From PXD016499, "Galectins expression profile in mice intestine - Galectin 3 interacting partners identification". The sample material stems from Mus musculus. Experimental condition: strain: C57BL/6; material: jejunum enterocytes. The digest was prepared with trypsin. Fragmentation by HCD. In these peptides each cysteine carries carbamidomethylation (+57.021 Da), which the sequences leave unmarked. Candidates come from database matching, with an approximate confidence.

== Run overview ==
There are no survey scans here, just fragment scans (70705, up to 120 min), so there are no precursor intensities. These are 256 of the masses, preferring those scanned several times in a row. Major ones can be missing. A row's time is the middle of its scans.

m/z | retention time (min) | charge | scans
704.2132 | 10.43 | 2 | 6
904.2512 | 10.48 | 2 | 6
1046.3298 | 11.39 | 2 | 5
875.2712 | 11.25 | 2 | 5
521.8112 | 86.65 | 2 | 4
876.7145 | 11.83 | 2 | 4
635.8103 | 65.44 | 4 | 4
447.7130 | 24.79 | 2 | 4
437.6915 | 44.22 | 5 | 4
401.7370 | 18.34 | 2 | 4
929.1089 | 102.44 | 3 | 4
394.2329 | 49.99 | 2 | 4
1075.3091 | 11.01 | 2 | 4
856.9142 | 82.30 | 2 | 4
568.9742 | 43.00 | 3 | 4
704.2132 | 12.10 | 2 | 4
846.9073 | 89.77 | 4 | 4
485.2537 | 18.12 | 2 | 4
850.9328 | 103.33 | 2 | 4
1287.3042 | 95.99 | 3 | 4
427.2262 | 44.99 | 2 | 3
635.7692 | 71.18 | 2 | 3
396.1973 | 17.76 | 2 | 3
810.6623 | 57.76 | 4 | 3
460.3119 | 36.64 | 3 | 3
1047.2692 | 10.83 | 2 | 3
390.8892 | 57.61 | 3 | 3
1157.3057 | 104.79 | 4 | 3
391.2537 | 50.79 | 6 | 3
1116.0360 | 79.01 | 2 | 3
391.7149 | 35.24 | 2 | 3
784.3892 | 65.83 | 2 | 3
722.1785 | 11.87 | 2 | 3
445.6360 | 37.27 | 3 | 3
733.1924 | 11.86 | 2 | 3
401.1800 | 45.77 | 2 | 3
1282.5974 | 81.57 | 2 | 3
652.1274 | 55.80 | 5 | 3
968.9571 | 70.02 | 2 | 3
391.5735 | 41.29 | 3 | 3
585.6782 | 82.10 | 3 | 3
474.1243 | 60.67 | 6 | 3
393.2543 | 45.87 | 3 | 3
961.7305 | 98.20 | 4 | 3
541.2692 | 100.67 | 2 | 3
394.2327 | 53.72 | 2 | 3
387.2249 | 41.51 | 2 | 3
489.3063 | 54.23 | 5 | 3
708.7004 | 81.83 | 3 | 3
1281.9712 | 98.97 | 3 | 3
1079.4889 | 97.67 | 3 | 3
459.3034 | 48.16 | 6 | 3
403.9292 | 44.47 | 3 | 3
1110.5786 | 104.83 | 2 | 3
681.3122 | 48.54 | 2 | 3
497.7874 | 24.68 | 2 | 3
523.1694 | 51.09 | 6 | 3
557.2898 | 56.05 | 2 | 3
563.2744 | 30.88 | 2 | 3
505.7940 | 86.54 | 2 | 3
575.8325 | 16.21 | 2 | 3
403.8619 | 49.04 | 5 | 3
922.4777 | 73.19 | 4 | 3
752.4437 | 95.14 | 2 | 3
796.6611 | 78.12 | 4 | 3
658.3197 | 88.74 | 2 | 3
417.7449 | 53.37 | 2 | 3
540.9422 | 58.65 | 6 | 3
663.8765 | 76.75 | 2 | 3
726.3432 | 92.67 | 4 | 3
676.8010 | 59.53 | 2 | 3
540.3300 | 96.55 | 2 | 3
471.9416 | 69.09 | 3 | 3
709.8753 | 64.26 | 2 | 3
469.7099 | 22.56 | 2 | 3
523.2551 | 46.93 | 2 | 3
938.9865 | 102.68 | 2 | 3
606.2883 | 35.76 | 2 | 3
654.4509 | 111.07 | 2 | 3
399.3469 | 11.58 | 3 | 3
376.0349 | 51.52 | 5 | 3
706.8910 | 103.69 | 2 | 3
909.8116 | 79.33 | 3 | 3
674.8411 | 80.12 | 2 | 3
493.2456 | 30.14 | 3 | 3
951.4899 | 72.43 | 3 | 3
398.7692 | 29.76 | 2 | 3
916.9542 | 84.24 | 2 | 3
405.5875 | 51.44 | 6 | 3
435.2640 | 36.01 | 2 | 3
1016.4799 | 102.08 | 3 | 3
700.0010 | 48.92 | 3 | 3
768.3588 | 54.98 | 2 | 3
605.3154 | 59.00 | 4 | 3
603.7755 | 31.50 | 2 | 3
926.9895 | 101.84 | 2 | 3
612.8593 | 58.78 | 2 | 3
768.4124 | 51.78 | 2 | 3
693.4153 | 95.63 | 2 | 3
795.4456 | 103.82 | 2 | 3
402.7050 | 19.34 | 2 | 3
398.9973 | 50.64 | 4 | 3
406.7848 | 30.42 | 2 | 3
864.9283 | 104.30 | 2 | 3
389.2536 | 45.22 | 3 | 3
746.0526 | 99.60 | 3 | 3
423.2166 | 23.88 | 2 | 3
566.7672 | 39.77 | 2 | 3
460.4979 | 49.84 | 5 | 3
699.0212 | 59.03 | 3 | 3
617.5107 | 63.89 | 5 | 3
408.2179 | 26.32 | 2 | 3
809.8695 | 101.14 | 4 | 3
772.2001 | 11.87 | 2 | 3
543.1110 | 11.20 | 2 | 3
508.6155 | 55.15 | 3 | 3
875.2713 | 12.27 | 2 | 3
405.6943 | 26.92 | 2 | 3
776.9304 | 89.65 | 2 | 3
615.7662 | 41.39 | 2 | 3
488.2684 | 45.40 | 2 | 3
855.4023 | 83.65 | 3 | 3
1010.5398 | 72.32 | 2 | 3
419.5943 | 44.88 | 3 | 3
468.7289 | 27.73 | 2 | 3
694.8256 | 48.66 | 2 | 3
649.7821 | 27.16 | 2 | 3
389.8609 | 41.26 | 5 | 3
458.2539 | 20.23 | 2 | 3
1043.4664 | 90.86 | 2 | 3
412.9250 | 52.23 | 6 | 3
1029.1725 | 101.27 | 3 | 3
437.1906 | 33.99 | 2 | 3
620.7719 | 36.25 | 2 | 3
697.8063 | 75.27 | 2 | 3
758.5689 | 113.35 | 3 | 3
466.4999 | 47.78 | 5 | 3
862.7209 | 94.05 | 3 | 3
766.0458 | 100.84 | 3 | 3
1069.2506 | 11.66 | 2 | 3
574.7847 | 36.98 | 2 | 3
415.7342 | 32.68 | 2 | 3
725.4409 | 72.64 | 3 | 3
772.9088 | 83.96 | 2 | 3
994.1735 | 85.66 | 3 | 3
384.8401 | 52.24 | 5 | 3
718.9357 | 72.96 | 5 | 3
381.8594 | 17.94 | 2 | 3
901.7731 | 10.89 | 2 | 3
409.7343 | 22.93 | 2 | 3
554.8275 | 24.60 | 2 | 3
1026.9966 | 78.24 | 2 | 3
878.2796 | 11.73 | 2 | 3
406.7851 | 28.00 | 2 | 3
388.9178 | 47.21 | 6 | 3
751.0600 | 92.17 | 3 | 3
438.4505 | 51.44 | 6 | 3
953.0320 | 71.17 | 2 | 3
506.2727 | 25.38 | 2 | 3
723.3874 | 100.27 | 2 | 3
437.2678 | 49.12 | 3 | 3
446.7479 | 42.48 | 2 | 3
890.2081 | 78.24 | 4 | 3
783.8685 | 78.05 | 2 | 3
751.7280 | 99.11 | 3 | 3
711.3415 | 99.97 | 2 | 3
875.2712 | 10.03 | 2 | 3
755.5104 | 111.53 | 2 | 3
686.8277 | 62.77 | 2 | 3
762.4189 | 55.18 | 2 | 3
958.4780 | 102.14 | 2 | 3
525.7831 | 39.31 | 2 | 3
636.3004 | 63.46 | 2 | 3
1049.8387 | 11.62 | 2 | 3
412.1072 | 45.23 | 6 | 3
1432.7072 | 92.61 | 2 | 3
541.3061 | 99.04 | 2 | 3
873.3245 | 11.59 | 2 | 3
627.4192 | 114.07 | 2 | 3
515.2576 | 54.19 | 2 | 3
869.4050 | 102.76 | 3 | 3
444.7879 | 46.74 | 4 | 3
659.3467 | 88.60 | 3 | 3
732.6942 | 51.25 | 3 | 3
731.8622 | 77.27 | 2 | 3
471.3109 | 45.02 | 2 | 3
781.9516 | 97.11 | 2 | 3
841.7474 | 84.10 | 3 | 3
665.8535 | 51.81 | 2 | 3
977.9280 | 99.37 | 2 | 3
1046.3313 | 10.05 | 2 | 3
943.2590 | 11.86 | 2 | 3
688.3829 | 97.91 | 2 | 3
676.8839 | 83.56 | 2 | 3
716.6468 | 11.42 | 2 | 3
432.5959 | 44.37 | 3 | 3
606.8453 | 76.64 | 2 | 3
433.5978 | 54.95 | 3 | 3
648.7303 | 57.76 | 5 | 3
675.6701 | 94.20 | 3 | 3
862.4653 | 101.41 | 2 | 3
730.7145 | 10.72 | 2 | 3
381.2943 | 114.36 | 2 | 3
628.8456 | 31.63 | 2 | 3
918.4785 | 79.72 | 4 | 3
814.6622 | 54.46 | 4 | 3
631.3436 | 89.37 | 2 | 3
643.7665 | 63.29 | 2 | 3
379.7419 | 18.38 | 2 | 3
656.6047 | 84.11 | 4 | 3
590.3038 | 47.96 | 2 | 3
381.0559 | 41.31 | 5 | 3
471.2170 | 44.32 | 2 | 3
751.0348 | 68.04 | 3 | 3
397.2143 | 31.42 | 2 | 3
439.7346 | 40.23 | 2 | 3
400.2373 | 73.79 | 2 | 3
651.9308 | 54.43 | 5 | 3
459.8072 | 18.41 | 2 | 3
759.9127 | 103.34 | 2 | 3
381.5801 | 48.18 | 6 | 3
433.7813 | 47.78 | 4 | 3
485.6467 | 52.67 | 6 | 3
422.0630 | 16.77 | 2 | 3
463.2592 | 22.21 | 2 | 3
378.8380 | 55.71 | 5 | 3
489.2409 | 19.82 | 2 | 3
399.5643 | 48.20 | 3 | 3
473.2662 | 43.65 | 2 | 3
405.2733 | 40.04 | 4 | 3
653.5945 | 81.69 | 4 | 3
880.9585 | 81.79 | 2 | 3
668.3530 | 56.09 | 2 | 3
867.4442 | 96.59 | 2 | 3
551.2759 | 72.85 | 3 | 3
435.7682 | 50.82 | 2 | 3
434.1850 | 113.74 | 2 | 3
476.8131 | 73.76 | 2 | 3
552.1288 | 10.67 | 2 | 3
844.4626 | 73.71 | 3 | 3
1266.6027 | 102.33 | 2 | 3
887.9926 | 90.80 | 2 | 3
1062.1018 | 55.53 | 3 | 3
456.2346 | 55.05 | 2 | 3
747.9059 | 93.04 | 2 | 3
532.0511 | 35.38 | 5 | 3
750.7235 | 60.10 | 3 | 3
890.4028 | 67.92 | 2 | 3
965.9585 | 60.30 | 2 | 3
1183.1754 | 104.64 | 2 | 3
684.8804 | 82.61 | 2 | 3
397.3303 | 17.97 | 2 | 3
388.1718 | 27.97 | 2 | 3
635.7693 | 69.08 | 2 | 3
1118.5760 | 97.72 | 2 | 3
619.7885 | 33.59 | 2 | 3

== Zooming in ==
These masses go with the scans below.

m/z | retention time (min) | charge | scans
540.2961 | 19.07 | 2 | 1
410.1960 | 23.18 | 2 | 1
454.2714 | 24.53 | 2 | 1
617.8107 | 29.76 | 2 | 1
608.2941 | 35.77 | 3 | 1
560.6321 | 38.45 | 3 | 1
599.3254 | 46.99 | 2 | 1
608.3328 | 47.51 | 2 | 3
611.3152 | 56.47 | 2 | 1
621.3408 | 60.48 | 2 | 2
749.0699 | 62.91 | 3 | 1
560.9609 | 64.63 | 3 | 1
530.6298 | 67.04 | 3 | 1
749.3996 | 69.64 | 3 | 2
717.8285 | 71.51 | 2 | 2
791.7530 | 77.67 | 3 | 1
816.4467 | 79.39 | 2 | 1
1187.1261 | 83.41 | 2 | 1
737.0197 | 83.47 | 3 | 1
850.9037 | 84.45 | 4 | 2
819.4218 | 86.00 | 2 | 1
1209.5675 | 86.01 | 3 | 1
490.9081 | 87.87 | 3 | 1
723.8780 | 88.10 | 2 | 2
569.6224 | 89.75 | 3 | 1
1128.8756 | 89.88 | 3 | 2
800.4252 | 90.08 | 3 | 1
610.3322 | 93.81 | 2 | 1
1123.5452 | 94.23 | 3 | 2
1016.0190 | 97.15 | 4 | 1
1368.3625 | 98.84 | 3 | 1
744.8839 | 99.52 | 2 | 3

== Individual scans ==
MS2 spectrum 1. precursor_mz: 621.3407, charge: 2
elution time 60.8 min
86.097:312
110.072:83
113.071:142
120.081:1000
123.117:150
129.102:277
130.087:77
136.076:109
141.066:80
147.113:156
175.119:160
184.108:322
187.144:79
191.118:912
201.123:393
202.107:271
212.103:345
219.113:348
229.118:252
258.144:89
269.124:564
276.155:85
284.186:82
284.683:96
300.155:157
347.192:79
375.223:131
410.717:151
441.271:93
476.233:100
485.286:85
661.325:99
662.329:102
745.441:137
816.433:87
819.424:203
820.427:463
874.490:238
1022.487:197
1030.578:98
Peptide: (+26)-NAGVEGSLIVEK
Conf.: fairly confident, 90%
Peaks accounted for: [(86.097, "imm. L/I"), (113.071, "a_1"), (129.102, "y_1-H2O"), (130.087, "y_1-NH3"), (141.066, "b_1"), (147.113, "y_1"), (184.108, "a_2"), (212.103, "b_2"), (258.144, "y_2-H2O"), (269.124, "b_3"), (276.155, "y_2"), (375.223, "y_3"), (745.441, "y_7"), (874.490, "y_8"), (1030.578, "y_10")]

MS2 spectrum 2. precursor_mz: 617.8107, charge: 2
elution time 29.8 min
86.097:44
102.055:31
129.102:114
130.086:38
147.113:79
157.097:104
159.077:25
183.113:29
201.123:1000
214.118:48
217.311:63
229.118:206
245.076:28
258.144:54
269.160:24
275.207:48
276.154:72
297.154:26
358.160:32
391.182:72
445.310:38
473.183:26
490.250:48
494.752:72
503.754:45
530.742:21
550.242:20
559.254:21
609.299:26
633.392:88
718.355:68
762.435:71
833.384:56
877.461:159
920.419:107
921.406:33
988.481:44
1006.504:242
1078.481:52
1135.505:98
Peptide: DIEDESTGLKK
Conf.: confident, 99%
Peaks accounted for: [(86.097, "imm. L/I"), (102.055, "imm. E"), (129.102, "y_1-H2O"), (130.086, "y_1-NH3"), (147.113, "y_1"), (159.077, "int TG"), (201.123, "a_2"), (229.118, "b_2"), (245.076, "int ED"), (275.207, "y_2"), (358.160, "b_3"), (445.310, "y_4"), (473.183, "b_4"), (494.752, "y_9-H2O 2+"), (503.754, "y_9 2+"), (609.299, "precursor-NH3 2+"), (633.392, "y_6"), (762.435, "y_7"), (877.461, "y_8"), (1006.504, "y_9")]

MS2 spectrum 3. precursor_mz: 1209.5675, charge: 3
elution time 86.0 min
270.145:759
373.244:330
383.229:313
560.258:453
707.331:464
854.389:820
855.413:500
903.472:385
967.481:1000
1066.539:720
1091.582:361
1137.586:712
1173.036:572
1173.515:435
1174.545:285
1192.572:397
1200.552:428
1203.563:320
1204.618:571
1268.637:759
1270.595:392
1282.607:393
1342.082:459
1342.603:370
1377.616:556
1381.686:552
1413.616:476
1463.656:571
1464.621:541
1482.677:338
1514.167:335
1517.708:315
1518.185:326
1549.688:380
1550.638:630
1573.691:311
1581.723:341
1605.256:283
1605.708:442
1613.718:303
Peptide: ISSIQATTAAGSGHPTSCCSAAEIMAVLFFHTM(ox)R
Conf.: fairly confident, 90%
Peaks accounted for: [(270.145, "b_3-H2O"), (383.229, "b_4-H2O"), (560.258, "y_4"), (707.331, "y_5"), (854.389, "y_6"), (855.413, "b_18-H2O 2+"), (967.481, "y_7"), (1066.539, "y_8"), (1137.586, "y_9"), (1173.036, "y_20 2+"), (1203.563, "precursor-H2O 3+"), (1204.618, "y_10-CH4SO"), (1268.637, "y_10"), (1342.082, "y_24 2+"), (1377.616, "y_25 2+"), (1381.686, "y_11"), (1463.656, "y_27 2+"), (1514.167, "y_28 2+"), (1549.688, "y_29 2+"), (1581.723, "y_30-CH4SO 2+"), (1613.718, "y_30 2+")]

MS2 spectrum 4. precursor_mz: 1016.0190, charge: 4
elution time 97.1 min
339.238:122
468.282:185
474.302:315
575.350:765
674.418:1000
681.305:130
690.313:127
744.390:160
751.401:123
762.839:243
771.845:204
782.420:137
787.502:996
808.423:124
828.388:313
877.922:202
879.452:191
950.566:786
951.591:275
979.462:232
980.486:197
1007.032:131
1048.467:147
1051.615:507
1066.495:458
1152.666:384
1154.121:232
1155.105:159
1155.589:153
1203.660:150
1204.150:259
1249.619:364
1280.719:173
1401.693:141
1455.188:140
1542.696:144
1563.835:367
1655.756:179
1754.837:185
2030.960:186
Peptide: WLHGNEELSPESYLVFEPLKEPGEGATTYLVTSVLR
Conf.: fairly confident, 90%
Peaks accounted for: [(339.238, "int PLK"), (468.282, "int EPLK"), (474.302, "y_4"), (575.350, "y_5"), (674.418, "y_6"), (681.305, "b_12-H2O 2+"), (690.313, "b_12 2+"), (762.839, "b_13-H2O 2+"), (771.845, "b_13 2+"), (782.420, "y_15 2+"), (787.502, "y_7"), (828.388, "b_14 2+"), (877.922, "b_15 2+"), (950.566, "y_8"), (979.462, "b_8"), (1051.615, "y_9"), (1066.495, "b_9"), (1152.666, "y_10"), (1154.121, "y_21 2+"), (1249.619, "b_21 2+"), (1280.719, "y_12"), (1542.696, "b_13"), (1563.835, "y_15"), (1655.756, "b_14"), (1754.837, "b_15"), (2030.960, "b_17")]

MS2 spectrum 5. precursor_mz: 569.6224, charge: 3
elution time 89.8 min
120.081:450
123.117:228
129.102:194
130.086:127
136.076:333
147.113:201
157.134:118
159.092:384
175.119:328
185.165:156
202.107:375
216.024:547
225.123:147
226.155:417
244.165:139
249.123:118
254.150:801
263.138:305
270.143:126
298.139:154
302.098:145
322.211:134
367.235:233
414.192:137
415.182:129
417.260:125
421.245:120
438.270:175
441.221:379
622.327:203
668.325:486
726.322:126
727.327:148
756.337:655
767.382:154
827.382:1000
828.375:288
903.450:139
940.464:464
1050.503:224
Peptide: (+26)-INLADDVLAWEHER
Conf.: fairly confident, 90%
Peaks accounted for: [(159.092, "imm. W"), (175.119, "y_1"), (226.155, "a_2"), (254.150, "b_2"), (302.098, "int ADD"), (367.235, "b_3"), (414.192, "y_6 2+"), (415.182, "int LADD"), (421.245, "b_4-NH3"), (438.270, "b_4"), (441.221, "y_3"), (668.325, "b_6"), (756.337, "y_5"), (767.382, "b_7"), (827.382, "y_6"), (940.464, "y_7")]

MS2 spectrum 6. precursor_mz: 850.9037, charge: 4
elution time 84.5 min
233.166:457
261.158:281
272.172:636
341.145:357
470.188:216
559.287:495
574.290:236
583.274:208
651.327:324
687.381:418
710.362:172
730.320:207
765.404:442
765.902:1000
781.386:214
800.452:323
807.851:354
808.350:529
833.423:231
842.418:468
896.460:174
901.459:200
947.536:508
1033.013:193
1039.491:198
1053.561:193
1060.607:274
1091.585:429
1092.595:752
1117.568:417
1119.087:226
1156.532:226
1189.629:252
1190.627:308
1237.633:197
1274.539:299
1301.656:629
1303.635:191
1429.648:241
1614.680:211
Peptide: FILDGWHEM(ox)EPENPLFQPSPSM(ox)NNLVAQK
Conf.: tentative, 60%
Peaks accounted for: [(233.166, "a_2"), (261.158, "b_2"), (341.145, "int PEN"), (470.188, "int EPEN"), (559.287, "y_10 2+"), (651.327, "y_12 2+"), (807.851, "b_13 2+"), (808.350, "b_13 2+ isotope"), (1053.561, "y_10-CH4SO"), (1117.568, "y_10"), (1274.539, "b_10"), (1301.656, "y_12"), (1614.680, "b_13")]

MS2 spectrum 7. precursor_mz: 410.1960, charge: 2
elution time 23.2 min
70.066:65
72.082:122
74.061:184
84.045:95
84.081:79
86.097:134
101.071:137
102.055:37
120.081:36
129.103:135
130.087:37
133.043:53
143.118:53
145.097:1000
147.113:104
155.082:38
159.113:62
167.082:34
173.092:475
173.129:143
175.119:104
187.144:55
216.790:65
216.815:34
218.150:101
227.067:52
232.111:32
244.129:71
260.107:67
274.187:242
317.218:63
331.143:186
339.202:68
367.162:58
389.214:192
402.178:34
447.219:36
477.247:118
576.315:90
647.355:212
Peptide: none found

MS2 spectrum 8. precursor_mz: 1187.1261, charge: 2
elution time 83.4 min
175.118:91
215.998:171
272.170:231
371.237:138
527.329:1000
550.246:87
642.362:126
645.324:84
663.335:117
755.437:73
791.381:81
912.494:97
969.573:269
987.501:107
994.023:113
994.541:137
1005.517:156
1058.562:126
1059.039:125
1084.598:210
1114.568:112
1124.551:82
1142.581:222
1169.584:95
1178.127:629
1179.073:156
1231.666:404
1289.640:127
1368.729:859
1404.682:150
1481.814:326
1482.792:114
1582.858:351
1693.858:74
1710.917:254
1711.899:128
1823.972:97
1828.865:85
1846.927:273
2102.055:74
Peptide: EKEYLQTLHFDTLLDGVVPR
Conf.: confident, 98%
Peaks accounted for: [(175.118, "y_1"), (272.170, "y_2"), (371.237, "y_3"), (527.329, "y_5"), (550.246, "b_4"), (642.362, "y_6"), (645.324, "b_10 2+"), (663.335, "b_5"), (755.437, "y_7"), (791.381, "b_6"), (912.494, "y_16 2+"), (969.573, "y_9"), (987.501, "b_8-H2O"), (994.023, "y_17 2+"), (1005.517, "b_8"), (1058.562, "y_18 2+"), (1084.598, "y_10"), (1142.581, "b_9"), (1178.127, "precursor-H2O 2+"), (1231.666, "y_11"), (1289.640, "b_10"), (1368.729, "y_12"), (1404.682, "b_11"), (1481.814, "y_13"), (1582.858, "y_14"), (1693.858, "y_15-NH3"), (1710.917, "y_15"), (1823.972, "y_16"), (1846.927, "b_15"), (2102.055, "b_18")]

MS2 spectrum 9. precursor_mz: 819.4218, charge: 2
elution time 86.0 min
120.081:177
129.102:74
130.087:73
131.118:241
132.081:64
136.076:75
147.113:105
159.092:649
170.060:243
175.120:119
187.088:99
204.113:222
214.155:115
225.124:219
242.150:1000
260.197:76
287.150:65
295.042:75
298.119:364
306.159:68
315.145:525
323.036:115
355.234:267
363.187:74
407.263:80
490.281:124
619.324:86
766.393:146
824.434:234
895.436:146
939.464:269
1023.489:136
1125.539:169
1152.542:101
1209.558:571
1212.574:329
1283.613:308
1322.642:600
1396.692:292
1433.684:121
Peptide: LQLASWDGCSLFIK
Conf.: confident, 99%
Peaks accounted for: [(120.081, "imm. F"), (129.102, "y_1-H2O"), (130.087, "y_1-NH3"), (147.113, "y_1"), (159.092, "imm. W"), (214.155, "a_2"), (225.124, "b_2-NH3"), (242.150, "b_2"), (260.197, "y_2"), (355.234, "b_3"), (407.263, "y_3"), (824.434, "y_7"), (939.464, "y_8"), (1125.539, "y_9"), (1212.574, "y_10"), (1283.613, "y_11"), (1396.692, "y_12")]
Probable co-eluting peptide: WQIGEQEFEALMR (2+, m/z 818.89): y_1 175.120, y_2 306.159, b_2 315.145, y_4 490.281, y_5 619.324, y_6 766.393, y_7 895.436, y_8 1023.489, y_9 1152.542, y_10 1209.558, y_11 1322.642

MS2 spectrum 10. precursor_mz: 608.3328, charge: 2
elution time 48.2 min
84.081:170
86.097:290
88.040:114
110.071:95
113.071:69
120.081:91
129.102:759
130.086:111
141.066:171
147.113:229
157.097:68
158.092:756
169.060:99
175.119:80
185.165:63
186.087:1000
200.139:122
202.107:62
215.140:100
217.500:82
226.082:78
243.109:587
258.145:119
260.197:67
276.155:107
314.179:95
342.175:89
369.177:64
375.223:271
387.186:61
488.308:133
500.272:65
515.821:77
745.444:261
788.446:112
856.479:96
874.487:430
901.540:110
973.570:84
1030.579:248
Against scan 1, the neutral mass is about 26.02 Da lighter. The peaks in common include scan 1's y_1, y_2, y_3, y_7, y_8 and y_10. Shifted by that mass: scan 1's b_2 to 186.087, b_3 to 243.109.
Peptide: NAGVEGSLIVEK
Conf.: confident, 99%
Peaks accounted for: [(84.081, "imm. K-NH3"), (86.097, "imm. L/I"), (129.102, "y_1-H2O"), (130.086, "y_1-NH3"), (147.113, "y_1"), (157.097, "int GV"), (158.092, "a_2"), (169.060, "b_2-NH3"), (186.087, "b_2"), (226.082, "b_3-NH3"), (243.109, "b_3"), (258.145, "y_2-H2O"), (276.155, "y_2"), (314.179, "a_4"), (342.175, "b_4"), (375.223, "y_3"), (387.186, "int EGSL"), (488.308, "y_4"), (745.444, "y_7"), (856.479, "y_8-H2O"), (874.487, "y_8"), (1030.579, "y_10")]

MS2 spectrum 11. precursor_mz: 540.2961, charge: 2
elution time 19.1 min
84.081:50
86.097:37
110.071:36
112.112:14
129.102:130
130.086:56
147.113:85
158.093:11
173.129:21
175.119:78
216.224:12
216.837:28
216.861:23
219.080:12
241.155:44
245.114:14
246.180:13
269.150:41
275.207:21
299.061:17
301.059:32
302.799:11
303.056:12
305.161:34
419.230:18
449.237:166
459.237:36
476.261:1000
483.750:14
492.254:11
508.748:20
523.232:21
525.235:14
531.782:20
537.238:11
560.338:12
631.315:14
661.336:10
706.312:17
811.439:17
Peptide: (+26)-IENHEGVKK
Conf.: leaning, 65%
Peaks accounted for: [(84.081, "imm. K-NH3"), (86.097, "imm. L/I"), (110.071, "imm. H"), (112.112, "a_1"), (129.102, "y_1-H2O"), (130.086, "y_1-NH3"), (147.113, "y_1"), (241.155, "a_2"), (269.150, "b_2"), (275.207, "y_2"), (531.782, "precursor-NH3 2+"), (560.338, "y_5"), (706.312, "b_6"), (811.439, "y_7")]

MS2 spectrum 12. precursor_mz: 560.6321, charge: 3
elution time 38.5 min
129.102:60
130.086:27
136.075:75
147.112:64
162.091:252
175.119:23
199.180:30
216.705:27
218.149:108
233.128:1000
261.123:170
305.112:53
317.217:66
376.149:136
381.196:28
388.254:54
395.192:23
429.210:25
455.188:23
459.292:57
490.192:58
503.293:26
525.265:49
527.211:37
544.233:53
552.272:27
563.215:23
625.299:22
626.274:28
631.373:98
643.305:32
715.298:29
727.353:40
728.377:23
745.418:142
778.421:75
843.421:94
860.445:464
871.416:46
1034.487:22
Peptide: LIHCQHIFQSIQR
Conf.: fairly confident, 90%
Peaks accounted for: [(175.119, "y_1"), (199.180, "a_2"), (381.196, "y_6-NH3 2+"), (395.192, "b_6 2+"), (503.293, "y_4"), (525.265, "b_8 2+"), (727.353, "y_11 2+"), (778.421, "y_6")]

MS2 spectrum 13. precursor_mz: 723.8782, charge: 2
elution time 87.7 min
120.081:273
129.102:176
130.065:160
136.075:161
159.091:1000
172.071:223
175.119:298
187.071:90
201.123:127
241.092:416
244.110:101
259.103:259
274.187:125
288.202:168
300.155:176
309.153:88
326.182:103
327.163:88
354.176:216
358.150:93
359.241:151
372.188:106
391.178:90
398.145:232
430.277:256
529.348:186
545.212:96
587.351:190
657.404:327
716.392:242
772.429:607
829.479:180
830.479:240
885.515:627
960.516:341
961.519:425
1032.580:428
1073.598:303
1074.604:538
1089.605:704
Peptide: GNWGFLDQVAALR
Conf.: confident, 99%
Peaks accounted for: [(120.081, "imm. F"), (159.091, "imm. W"), (172.071, "b_2"), (175.119, "y_1"), (244.110, "int WG"), (288.202, "y_2"), (358.150, "b_3"), (359.241, "y_3"), (391.178, "int WGF"), (398.145, "b_4-NH3"), (430.277, "y_4"), (529.348, "y_5"), (545.212, "b_5-NH3"), (657.404, "y_6"), (772.429, "y_7"), (885.515, "y_8"), (1032.580, "y_9"), (1089.605, "y_10")]
Probable co-eluting peptide: GNSIIMLEALERV (2+, m/z 722.89): b_3 259.103, y_2 274.187, b_4 372.188, y_5 587.351, y_6 716.392, y_7 829.479, y_8 960.516, y_9 1073.598

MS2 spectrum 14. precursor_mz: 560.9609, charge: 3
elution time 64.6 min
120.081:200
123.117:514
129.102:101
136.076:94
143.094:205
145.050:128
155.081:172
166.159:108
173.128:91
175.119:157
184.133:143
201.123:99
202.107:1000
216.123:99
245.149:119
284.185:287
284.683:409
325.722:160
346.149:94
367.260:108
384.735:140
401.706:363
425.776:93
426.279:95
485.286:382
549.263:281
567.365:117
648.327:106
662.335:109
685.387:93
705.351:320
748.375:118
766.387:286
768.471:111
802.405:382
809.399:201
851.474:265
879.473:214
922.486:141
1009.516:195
Peptide: IFRDFSIPGVSSAER
Conf.: fairly confident, 90%
Peaks accounted for: [(120.081, "imm. F"), (175.119, "y_1"), (401.706, "y_8 2+"), (549.263, "y_5"), (648.327, "y_6"), (662.335, "b_5-NH3"), (705.351, "y_7"), (748.375, "b_6-H2O"), (766.387, "b_6"), (802.405, "y_8"), (851.474, "a_7"), (879.473, "b_7")]

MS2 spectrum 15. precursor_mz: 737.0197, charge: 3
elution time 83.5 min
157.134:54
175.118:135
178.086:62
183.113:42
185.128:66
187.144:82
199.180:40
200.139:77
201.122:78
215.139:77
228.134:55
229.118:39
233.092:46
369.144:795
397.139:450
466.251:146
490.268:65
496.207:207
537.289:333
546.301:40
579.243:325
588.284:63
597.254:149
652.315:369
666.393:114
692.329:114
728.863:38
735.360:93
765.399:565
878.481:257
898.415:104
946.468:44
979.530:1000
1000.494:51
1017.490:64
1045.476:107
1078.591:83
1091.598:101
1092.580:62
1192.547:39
Peptide: KFAELENNAFFYFFEHR
Conf.: fairly confident, 90%
Peaks accounted for: [(175.118, "y_1"), (588.284, "y_4"), (735.360, "y_5"), (898.415, "y_6"), (946.468, "b_8"), (1017.490, "b_9"), (1045.476, "y_7"), (1192.547, "y_8")]

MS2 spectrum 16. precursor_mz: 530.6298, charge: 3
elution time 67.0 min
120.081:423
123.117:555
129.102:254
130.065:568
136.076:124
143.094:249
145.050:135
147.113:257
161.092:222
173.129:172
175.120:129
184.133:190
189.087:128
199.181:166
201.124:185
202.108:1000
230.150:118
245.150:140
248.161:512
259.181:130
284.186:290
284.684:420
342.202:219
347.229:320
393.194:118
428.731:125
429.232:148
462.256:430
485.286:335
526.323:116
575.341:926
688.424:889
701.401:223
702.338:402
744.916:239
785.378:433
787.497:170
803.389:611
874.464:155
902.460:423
Peptide: TSDRLETVILDVTK
Conf.: confident, 99%
Peaks accounted for: [(129.102, "y_1-H2O"), (147.113, "y_1"), (161.092, "a_2"), (173.129, "int TV-CO"), (189.087, "b_2"), (201.124, "int TV"), (230.150, "y_2-H2O"), (248.161, "y_2"), (342.202, "int ILD"), (347.229, "y_3"), (393.194, "b_7-H2O 2+"), (429.232, "int LDVT"), (462.256, "y_4"), (575.341, "y_5"), (688.424, "y_6"), (701.401, "y_12 2+"), (702.338, "b_6"), (744.916, "y_13 2+"), (785.378, "b_7-H2O"), (787.497, "y_7"), (803.389, "b_7"), (874.464, "a_8"), (902.460, "b_8")]

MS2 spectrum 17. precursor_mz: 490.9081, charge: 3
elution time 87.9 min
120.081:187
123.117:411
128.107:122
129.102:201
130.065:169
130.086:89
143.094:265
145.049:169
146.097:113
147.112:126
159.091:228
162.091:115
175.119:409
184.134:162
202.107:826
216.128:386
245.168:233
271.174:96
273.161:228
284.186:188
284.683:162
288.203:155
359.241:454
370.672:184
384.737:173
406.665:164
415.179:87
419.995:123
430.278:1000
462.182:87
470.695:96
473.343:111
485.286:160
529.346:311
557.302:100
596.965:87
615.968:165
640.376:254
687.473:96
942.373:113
Against scan 13, this peptide measures about 23.96 Da heavier. Recurring here: that scan's y_1, y_2, y_3, y_4 and y_5.
Peptide: GNWGFLDQVAALR, carrying an aluminium ion in place of three protons (+23.958 Da) at an undetermined site
Conf.: fairly confident, 90%
Peaks accounted for: [(120.081, "imm. F"), (159.091, "imm. W"), (175.119, "y_1"), (271.174, "y_2-NH3"), (288.203, "y_2"), (359.241, "y_3"), (430.278, "y_4"), (529.346, "y_5"), (640.376, "y_6-NH3"), (942.373, "b_8")]

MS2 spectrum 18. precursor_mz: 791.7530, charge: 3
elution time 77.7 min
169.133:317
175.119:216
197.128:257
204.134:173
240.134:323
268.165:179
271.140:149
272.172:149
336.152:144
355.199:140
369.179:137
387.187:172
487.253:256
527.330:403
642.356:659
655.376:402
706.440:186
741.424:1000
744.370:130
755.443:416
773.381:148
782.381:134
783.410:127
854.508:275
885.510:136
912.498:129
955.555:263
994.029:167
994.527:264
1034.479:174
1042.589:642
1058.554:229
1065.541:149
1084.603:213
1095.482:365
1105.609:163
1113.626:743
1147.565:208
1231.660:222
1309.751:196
The same neutral mass as scan 8, at another charge, but 6 min earlier. Shared peaks include that scan's y_5, y_6, y_7, y_10, y_11, y_16 2+, y_17 2+ and y_18 2+.
Peptide: EKEYLQTLHFDTLLDGVVPR
Conf.: confident, 99%
Peaks accounted for: [(175.119, "y_1"), (240.134, "b_2-H2O"), (272.172, "y_2"), (369.179, "b_3-H2O"), (387.187, "b_3"), (527.330, "y_5"), (642.356, "y_6"), (744.370, "b_12-H2O 2+"), (755.443, "y_7"), (773.381, "b_6-H2O"), (783.410, "y_14-NH3 2+"), (912.498, "y_16 2+"), (994.029, "y_17 2+"), (994.527, "y_17 2+ isotope"), (1058.554, "y_18 2+"), (1084.603, "y_10"), (1231.660, "y_11")]

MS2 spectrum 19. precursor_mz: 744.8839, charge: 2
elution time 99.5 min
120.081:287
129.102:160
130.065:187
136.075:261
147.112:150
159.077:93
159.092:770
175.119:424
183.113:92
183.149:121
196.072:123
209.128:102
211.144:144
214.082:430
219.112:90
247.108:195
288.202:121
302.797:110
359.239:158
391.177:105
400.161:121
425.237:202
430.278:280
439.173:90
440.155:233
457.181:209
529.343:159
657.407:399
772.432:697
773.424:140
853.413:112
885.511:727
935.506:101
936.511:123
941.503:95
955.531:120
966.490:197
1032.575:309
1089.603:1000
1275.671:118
Relative to scan 13, this peptide measures about 42.01 Da heavier. The peaks in common include that scan's y_3, y_4, y_5, y_6, y_7, y_8, y_9 and y_10. Shifted by that mass: that scan's b_2 to 214.082, b_3 to 400.161.
Peptide: (ac)-GNWGFLDQVAALR
Conf.: leaning, 80%
Peaks accounted for: [(120.081, "imm. F"), (159.092, "imm. W"), (175.119, "y_1"), (196.072, "b_2-H2O"), (214.082, "b_2"), (288.202, "y_2"), (359.239, "y_3"), (391.177, "int WGF"), (400.161, "b_3"), (430.278, "y_4"), (439.173, "b_4-H2O"), (440.155, "b_4-NH3"), (457.181, "b_4"), (529.343, "y_5"), (657.407, "y_6"), (772.432, "y_7"), (885.511, "y_8"), (1032.575, "y_9"), (1089.603, "y_10"), (1275.671, "y_11")]

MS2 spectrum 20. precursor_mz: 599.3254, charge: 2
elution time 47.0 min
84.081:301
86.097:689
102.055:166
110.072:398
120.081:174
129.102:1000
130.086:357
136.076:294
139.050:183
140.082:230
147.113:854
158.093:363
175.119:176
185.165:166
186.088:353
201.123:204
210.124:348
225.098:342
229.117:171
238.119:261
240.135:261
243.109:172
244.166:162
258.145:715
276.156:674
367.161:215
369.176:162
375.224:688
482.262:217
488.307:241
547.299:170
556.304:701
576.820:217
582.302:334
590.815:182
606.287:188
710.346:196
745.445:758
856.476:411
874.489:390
Relative to scan 10, the neutral mass is about 18.01 Da lighter. Shared peaks include that scan's b_2, b_3, y_1, y_2, y_3, y_4 and y_7. Shifted by that mass: that scan's y_8 to 856.476.
Peptide: NAGVE(-h2o)GSLIVEK
Conf.: leaning, 70%
Peaks accounted for: [(84.081, "imm. K-NH3"), (86.097, "imm. L/I"), (102.055, "imm. E"), (129.102, "y_1-H2O"), (130.086, "y_1-NH3"), (147.113, "y_1"), (158.093, "a_2"), (186.088, "b_2"), (201.123, "int SL"), (225.098, "b_3-H2O"), (229.117, "int VE"), (243.109, "b_3"), (258.145, "y_2-H2O"), (276.156, "y_2"), (369.176, "int E(-h2o)GSL"), (375.224, "y_3"), (488.307, "y_4"), (590.815, "precursor-NH3 2+"), (710.346, "b_8"), (745.445, "y_7"), (856.476, "y_8")]

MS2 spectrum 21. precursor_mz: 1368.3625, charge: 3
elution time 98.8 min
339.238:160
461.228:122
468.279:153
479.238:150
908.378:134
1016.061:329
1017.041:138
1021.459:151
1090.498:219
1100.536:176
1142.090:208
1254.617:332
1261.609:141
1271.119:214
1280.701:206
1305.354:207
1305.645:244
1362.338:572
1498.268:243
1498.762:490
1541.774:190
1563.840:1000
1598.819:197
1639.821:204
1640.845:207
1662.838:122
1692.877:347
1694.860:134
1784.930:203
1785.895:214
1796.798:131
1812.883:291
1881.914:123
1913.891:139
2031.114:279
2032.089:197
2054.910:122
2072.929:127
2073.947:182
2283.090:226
Peptide: (ac)-WLHGNEELSPESYLVFEPLKEPGEGATTYLVTSVLR
Conf.: doubtful, 35%
Peaks accounted for: [(461.228, "b_3-H2O"), (468.279, "int EPLK"), (479.238, "b_3"), (908.378, "b_7"), (1016.061, "y_19 2+"), (1021.459, "b_8"), (1090.498, "b_9-H2O"), (1254.617, "y_34 3+"), (1261.609, "b_21-H2O 2+"), (1280.701, "y_12"), (1362.338, "precursor-H2O 3+"), (1498.268, "y_27 2+"), (1498.762, "y_27 2+ isotope"), (1541.774, "y_28 2+"), (1563.840, "y_15"), (1662.838, "y_30 2+"), (1692.877, "y_16"), (1796.798, "b_15"), (1812.883, "y_33 2+"), (2031.114, "y_19"), (2054.910, "b_17-H2O"), (2072.929, "b_17"), (2073.947, "b_17 isotope"), (2283.090, "b_19")]

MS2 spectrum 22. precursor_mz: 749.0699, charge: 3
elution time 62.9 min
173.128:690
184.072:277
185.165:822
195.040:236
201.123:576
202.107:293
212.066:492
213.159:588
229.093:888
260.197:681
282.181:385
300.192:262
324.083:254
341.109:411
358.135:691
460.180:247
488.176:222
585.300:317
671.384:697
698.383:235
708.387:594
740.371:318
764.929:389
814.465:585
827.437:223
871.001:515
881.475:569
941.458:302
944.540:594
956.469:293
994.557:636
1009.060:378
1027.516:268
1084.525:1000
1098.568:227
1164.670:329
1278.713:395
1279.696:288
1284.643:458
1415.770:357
Peptide: NNEFIVIHNGIITNYKDLK
Conf.: confident, 99%
Peaks accounted for: [(185.165, "int IV-CO"), (212.066, "b_2-NH3"), (213.159, "int IV"), (229.093, "b_2"), (260.197, "y_2"), (341.109, "b_3-NH3"), (358.135, "b_3"), (488.176, "b_4-NH3"), (708.387, "y_12 2+"), (764.929, "y_13 2+"), (814.465, "y_14 2+"), (871.001, "y_15 2+"), (881.475, "y_7"), (944.540, "y_16 2+"), (994.557, "y_8"), (1009.060, "y_17 2+"), (1164.670, "y_10"), (1278.713, "y_11"), (1415.770, "y_12")]

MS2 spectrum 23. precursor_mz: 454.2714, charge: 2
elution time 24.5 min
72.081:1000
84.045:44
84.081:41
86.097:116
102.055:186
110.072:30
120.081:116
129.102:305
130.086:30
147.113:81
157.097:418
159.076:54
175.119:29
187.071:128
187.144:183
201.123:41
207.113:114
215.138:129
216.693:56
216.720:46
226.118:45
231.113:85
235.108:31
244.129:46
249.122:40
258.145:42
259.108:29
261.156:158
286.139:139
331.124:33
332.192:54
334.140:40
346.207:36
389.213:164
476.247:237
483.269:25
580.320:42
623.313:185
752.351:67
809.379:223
Peptide: TLLPHAQK
Conf.: fairly confident, 90%
Peaks accounted for: [(84.045, "imm. Q-NH3"), (84.081, "imm. K-NH3"), (86.097, "imm. L/I"), (110.072, "imm. H"), (129.102, "y_1-H2O"), (130.086, "y_1-NH3"), (147.113, "y_1"), (187.144, "a_2"), (215.138, "b_2"), (258.145, "y_2-NH3"), (346.207, "y_3"), (483.269, "y_4"), (580.320, "y_5")]

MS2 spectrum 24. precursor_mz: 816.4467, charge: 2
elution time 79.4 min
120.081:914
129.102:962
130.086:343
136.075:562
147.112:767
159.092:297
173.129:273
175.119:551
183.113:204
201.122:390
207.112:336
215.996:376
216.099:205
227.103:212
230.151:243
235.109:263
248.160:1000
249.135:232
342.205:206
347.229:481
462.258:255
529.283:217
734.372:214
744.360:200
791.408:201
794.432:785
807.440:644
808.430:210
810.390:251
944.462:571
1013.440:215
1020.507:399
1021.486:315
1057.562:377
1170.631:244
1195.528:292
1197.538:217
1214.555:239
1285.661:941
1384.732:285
Relative to scan 16, the neutral mass is about 42.01 Da heavier. Recurring here: scan 16's y_1, y_2, y_3 and y_4. Moved by the same mass: that scan's b_6 to 744.360, b_8 to 944.462.
Peptide: (ac)-TSDRLETVILDVTK
Conf.: tentative, 60%
Peaks accounted for: [(129.102, "y_1-H2O"), (130.086, "y_1-NH3"), (147.112, "y_1"), (173.129, "int TV-CO"), (183.113, "int TV-H2O"), (201.122, "int TV"), (230.151, "y_2-H2O"), (248.160, "y_2"), (342.205, "int ILD"), (347.229, "y_3"), (462.258, "y_4"), (529.283, "b_9 2+"), (744.360, "b_6"), (807.440, "precursor-H2O 2+"), (944.462, "b_8"), (1057.562, "b_9"), (1170.631, "b_10"), (1285.661, "b_11"), (1384.732, "b_12")]

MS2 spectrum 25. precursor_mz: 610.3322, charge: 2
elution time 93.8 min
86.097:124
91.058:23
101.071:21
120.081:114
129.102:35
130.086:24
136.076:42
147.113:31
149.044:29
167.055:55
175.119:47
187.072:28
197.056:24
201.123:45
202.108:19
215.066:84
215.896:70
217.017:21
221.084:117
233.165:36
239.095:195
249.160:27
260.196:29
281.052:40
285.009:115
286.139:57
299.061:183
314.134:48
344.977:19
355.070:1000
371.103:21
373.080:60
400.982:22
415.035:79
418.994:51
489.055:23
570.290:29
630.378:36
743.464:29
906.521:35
Peptide: (ac)-DGVYILDLAAK
Conf.: leaning, 70%
Peaks accounted for: [(86.097, "imm. L/I"), (129.102, "y_1-H2O"), (130.086, "y_1-NH3"), (136.076, "imm. Y"), (147.113, "y_1"), (187.072, "a_2"), (197.056, "b_2-H2O"), (201.123, "y_2-NH3"), (215.066, "b_2"), (286.139, "a_3"), (314.134, "b_3"), (630.378, "y_6"), (743.464, "y_7"), (906.521, "y_8")]

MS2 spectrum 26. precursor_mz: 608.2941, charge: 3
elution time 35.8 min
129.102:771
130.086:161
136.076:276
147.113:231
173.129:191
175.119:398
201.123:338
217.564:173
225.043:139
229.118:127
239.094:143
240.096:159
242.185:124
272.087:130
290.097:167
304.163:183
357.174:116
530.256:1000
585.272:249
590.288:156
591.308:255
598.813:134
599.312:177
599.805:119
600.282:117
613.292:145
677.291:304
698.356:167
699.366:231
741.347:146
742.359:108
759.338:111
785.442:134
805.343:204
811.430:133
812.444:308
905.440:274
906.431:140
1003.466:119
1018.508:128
Peptide: LKEQYQDLQM(ox)PEER
Conf.: confident, 99%
Peaks accounted for: [(136.076, "imm. Y"), (175.119, "y_1"), (242.185, "b_2"), (304.163, "y_2"), (357.174, "int QDL"), (530.256, "y_4"), (613.292, "y_5-CH4SO"), (677.291, "y_5"), (741.347, "y_6-CH4SO"), (805.343, "y_6"), (905.440, "b_7"), (1018.508, "b_8")]

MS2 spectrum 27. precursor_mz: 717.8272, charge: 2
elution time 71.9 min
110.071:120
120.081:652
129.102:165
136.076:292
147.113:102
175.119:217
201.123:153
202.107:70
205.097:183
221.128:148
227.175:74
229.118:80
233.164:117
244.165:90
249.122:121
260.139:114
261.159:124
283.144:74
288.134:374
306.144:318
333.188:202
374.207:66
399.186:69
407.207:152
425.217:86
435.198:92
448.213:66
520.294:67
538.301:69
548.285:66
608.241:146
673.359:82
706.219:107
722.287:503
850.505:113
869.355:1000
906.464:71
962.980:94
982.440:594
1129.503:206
Peptide: FGTFLFNCDSAR
Conf.: confident, 99%
Peaks accounted for: [(120.081, "imm. F"), (175.119, "y_1"), (205.097, "b_2"), (221.128, "int TF-CO"), (233.164, "int FL-CO"), (249.122, "int TF"), (261.159, "int FL"), (288.134, "b_3-H2O"), (306.144, "b_3"), (333.188, "y_3"), (435.198, "b_4-H2O"), (448.213, "y_4"), (548.285, "b_5-H2O"), (608.241, "y_5"), (722.287, "y_6"), (869.355, "y_7"), (982.440, "y_8"), (1129.503, "y_9")]

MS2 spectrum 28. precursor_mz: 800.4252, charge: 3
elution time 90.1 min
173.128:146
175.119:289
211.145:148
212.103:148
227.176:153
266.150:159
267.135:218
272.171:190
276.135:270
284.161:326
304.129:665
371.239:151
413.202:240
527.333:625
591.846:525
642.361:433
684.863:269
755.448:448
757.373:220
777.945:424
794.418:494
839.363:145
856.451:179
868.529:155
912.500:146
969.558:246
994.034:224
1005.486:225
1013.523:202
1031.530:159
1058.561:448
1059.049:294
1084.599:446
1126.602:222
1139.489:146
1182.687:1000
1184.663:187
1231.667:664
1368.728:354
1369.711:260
Relative to scan 8, this peptide measures about 26.02 Da heavier. Recurring here: scan 8's y_7, y_9, y_10, y_11, y_12, y_16 2+, y_17 2+ and y_18 2+. Shifted by that mass: that scan's b_8 to 1031.530.
Peptide: (+26)-EKEYLQTLHFDTLLDGVVPR
Conf.: leaning, 80%
Peaks accounted for: [(175.119, "y_1"), (227.176, "int LL"), (266.150, "b_2-H2O"), (267.135, "b_2-NH3"), (272.171, "y_2"), (284.161, "b_2"), (371.239, "y_3"), (413.202, "b_3"), (527.333, "y_5"), (642.361, "y_6"), (684.863, "y_12 2+"), (755.448, "y_7"), (757.373, "b_12-H2O 2+"), (794.418, "precursor-H2O 3+"), (868.529, "y_8"), (912.500, "y_16 2+"), (969.558, "y_9"), (994.034, "y_17 2+"), (1013.523, "b_8-H2O"), (1031.530, "b_8"), (1058.561, "y_18 2+"), (1084.599, "y_10"), (1231.667, "y_11"), (1368.728, "y_12")]

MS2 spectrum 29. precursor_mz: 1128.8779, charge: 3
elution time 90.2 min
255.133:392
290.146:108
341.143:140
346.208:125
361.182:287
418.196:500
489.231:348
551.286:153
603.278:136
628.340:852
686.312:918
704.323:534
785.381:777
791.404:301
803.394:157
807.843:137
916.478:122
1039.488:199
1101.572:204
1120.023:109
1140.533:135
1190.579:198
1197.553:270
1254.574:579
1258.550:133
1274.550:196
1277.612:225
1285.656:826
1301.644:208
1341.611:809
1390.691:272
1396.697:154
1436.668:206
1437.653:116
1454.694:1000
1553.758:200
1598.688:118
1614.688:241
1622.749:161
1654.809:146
Peptide: FILDGWHEM(ox)EPENPLFQPSPSMNNLVAQK
Conf.: tentative, 60%
Peaks accounted for: [(341.143, "int PEN"), (346.208, "y_3"), (551.286, "y_10 2+"), (807.843, "b_13 2+"), (1101.572, "y_10"), (1274.550, "b_10"), (1285.656, "y_12"), (1396.697, "y_13-NH3"), (1614.688, "b_13")]

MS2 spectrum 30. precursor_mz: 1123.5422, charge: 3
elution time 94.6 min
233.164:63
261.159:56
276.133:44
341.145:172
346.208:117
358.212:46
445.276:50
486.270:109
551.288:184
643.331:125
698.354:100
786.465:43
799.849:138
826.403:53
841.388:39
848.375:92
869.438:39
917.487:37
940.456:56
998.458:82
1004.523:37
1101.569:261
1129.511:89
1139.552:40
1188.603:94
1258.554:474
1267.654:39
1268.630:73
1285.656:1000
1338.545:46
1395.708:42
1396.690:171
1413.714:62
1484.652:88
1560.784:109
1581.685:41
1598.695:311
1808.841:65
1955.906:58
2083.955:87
Peptide: FILDGWHEMEPENPLFQPSPSMNNLVAQK
Conf.: confident, 99%
Peaks accounted for: [(233.164, "a_2"), (261.159, "b_2"), (276.133, "int FQ"), (341.145, "int PEN"), (346.208, "y_3"), (358.212, "int PLF"), (445.276, "y_4"), (486.270, "int PLFQ"), (551.288, "y_10 2+"), (643.331, "y_12 2+"), (698.354, "y_13-H2O 2+"), (799.849, "b_13 2+"), (848.375, "b_14 2+"), (917.487, "y_8"), (1004.523, "y_9"), (1101.569, "y_10"), (1129.511, "b_9"), (1188.603, "y_11"), (1258.554, "b_10"), (1267.654, "y_12-H2O"), (1268.630, "y_12-NH3"), (1285.656, "y_12"), (1395.708, "y_13-H2O"), (1396.690, "y_13-NH3"), (1413.714, "y_13"), (1484.652, "b_12"), (1560.784, "y_14"), (1598.695, "b_13"), (1808.841, "b_15"), (1955.906, "b_16"), (2083.955, "b_17")]

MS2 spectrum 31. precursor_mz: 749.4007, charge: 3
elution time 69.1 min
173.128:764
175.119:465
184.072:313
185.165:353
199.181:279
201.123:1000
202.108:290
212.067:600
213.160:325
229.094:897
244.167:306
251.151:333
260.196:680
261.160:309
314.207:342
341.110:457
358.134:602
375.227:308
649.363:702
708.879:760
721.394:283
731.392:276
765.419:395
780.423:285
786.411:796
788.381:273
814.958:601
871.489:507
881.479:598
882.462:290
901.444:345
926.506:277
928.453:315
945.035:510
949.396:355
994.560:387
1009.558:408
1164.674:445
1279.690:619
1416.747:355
Against scan 22, this peptide measures about 0.99 Da heavier. The peaks in common include that scan's b_2, b_3, y_2, y_7, y_8 and y_10. Moved by the same mass, divided by the ion's charge: scan 22's y_11 to 1279.690, y_12 to 1416.747, y_12 2+ to 708.879, y_13 2+ to 765.419, y_14 2+ to 814.958.
Peptide: NNEFIVIHN(deam)GIITNYKDLK
Conf.: confident, 99%
Peaks accounted for: [(185.165, "int IV-CO"), (212.067, "b_2-NH3"), (213.160, "int IV"), (229.094, "b_2"), (251.151, "int IH"), (260.196, "y_2"), (261.160, "int FI"), (341.110, "b_3-NH3"), (358.134, "b_3"), (375.227, "y_3"), (649.363, "y_5-NH3"), (708.879, "y_12 2+"), (765.419, "y_13 2+"), (780.423, "y_6"), (814.958, "y_14 2+"), (871.489, "y_15 2+"), (881.479, "y_7"), (945.035, "y_16 2+"), (994.560, "y_8"), (1009.558, "y_17 2+"), (1164.674, "y_10"), (1279.690, "y_11"), (1416.747, "y_12")]

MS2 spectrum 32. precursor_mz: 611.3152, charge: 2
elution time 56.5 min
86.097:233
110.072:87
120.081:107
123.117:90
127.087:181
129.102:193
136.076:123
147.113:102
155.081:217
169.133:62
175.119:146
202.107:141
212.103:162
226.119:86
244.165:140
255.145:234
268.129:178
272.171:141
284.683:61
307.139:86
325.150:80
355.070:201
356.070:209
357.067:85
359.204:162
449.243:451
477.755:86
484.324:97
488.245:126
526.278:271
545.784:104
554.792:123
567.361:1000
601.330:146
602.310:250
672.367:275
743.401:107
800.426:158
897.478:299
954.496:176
Peptide: (ac)-AGPGPGAALESPR
Conf.: confident, 99%
Peaks accounted for: [(86.097, "imm. L/I"), (127.087, "int GP-CO"), (155.081, "int GP"), (175.119, "y_1"), (212.103, "int GPG"), (226.119, "int PGA"), (255.145, "y_2-NH3"), (268.129, "b_3"), (272.171, "y_2"), (307.139, "b_4-H2O"), (325.150, "b_4"), (359.204, "y_3"), (449.243, "y_9 2+"), (477.755, "y_10 2+"), (488.245, "y_4"), (526.278, "y_11 2+"), (545.784, "y_12-H2O 2+"), (554.792, "y_12 2+"), (601.330, "y_5"), (602.310, "precursor-H2O 2+"), (672.367, "y_6"), (743.401, "y_7"), (800.426, "y_8"), (897.478, "y_9"), (954.496, "y_10")]

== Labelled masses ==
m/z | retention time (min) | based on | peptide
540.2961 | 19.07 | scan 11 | (+26)-IENHEGVKK (uncertain)
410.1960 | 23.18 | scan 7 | unlabelled
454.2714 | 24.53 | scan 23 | TLLPHAQK
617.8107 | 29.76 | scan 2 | DIEDESTGLKK
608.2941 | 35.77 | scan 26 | LKEQYQDLQM(ox)PEER
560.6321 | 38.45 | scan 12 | LIHCQHIFQSIQR
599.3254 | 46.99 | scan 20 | NAGVE(-h2o)GSLIVEK (uncertain)
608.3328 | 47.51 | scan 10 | NAGVEGSLIVEK
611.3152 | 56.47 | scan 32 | (ac)-AGPGPGAALESPR
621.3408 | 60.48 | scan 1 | (+26)-NAGVEGSLIVEK
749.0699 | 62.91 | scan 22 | NNEFIVIHNGIITNYKDLK
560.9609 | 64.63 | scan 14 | IFRDFSIPGVSSAER
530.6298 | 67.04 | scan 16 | TSDRLETVILDVTK
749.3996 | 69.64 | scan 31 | NNEFIVIHN(deam)GIITNYKDLK
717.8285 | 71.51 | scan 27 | FGTFLFNCDSAR
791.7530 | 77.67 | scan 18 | EKEYLQTLHFDTLLDGVVPR
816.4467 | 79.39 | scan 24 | (ac)-TSDRLETVILDVTK (uncertain)
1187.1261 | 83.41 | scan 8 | EKEYLQTLHFDTLLDGVVPR
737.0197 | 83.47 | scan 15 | KFAELENNAFFYFFEHR
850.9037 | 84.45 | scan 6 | FILDGWHEM(ox)EPENPLFQPSPSM(ox)NNLVAQK (uncertain)
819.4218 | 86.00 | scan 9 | LQLASWDGCSLFIK
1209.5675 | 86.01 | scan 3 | ISSIQATTAAGSGHPTSCCSAAEIMAVLFFHTM(ox)R
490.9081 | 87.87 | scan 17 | GNWGFLDQVAALR + an aluminium ion in place of three protons (+23.958 Da) (site open)
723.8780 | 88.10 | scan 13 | GNWGFLDQVAALR
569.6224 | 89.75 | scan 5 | (+26)-INLADDVLAWEHER
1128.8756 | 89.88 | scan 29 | FILDGWHEM(ox)EPENPLFQPSPSMNNLVAQK (uncertain)
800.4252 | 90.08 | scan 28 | (+26)-EKEYLQTLHFDTLLDGVVPR (uncertain)
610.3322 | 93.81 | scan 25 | (ac)-DGVYILDLAAK (uncertain)
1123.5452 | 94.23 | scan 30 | FILDGWHEMEPENPLFQPSPSMNNLVAQK
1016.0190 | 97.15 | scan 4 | WLHGNEELSPESYLVFEPLKEPGEGATTYLVTSVLR
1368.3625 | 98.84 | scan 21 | (ac)-WLHGNEELSPESYLVFEPLKEPGEGATTYLVTSVLR (only a guess)
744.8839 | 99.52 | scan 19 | (ac)-GNWGFLDQVAALR (uncertain)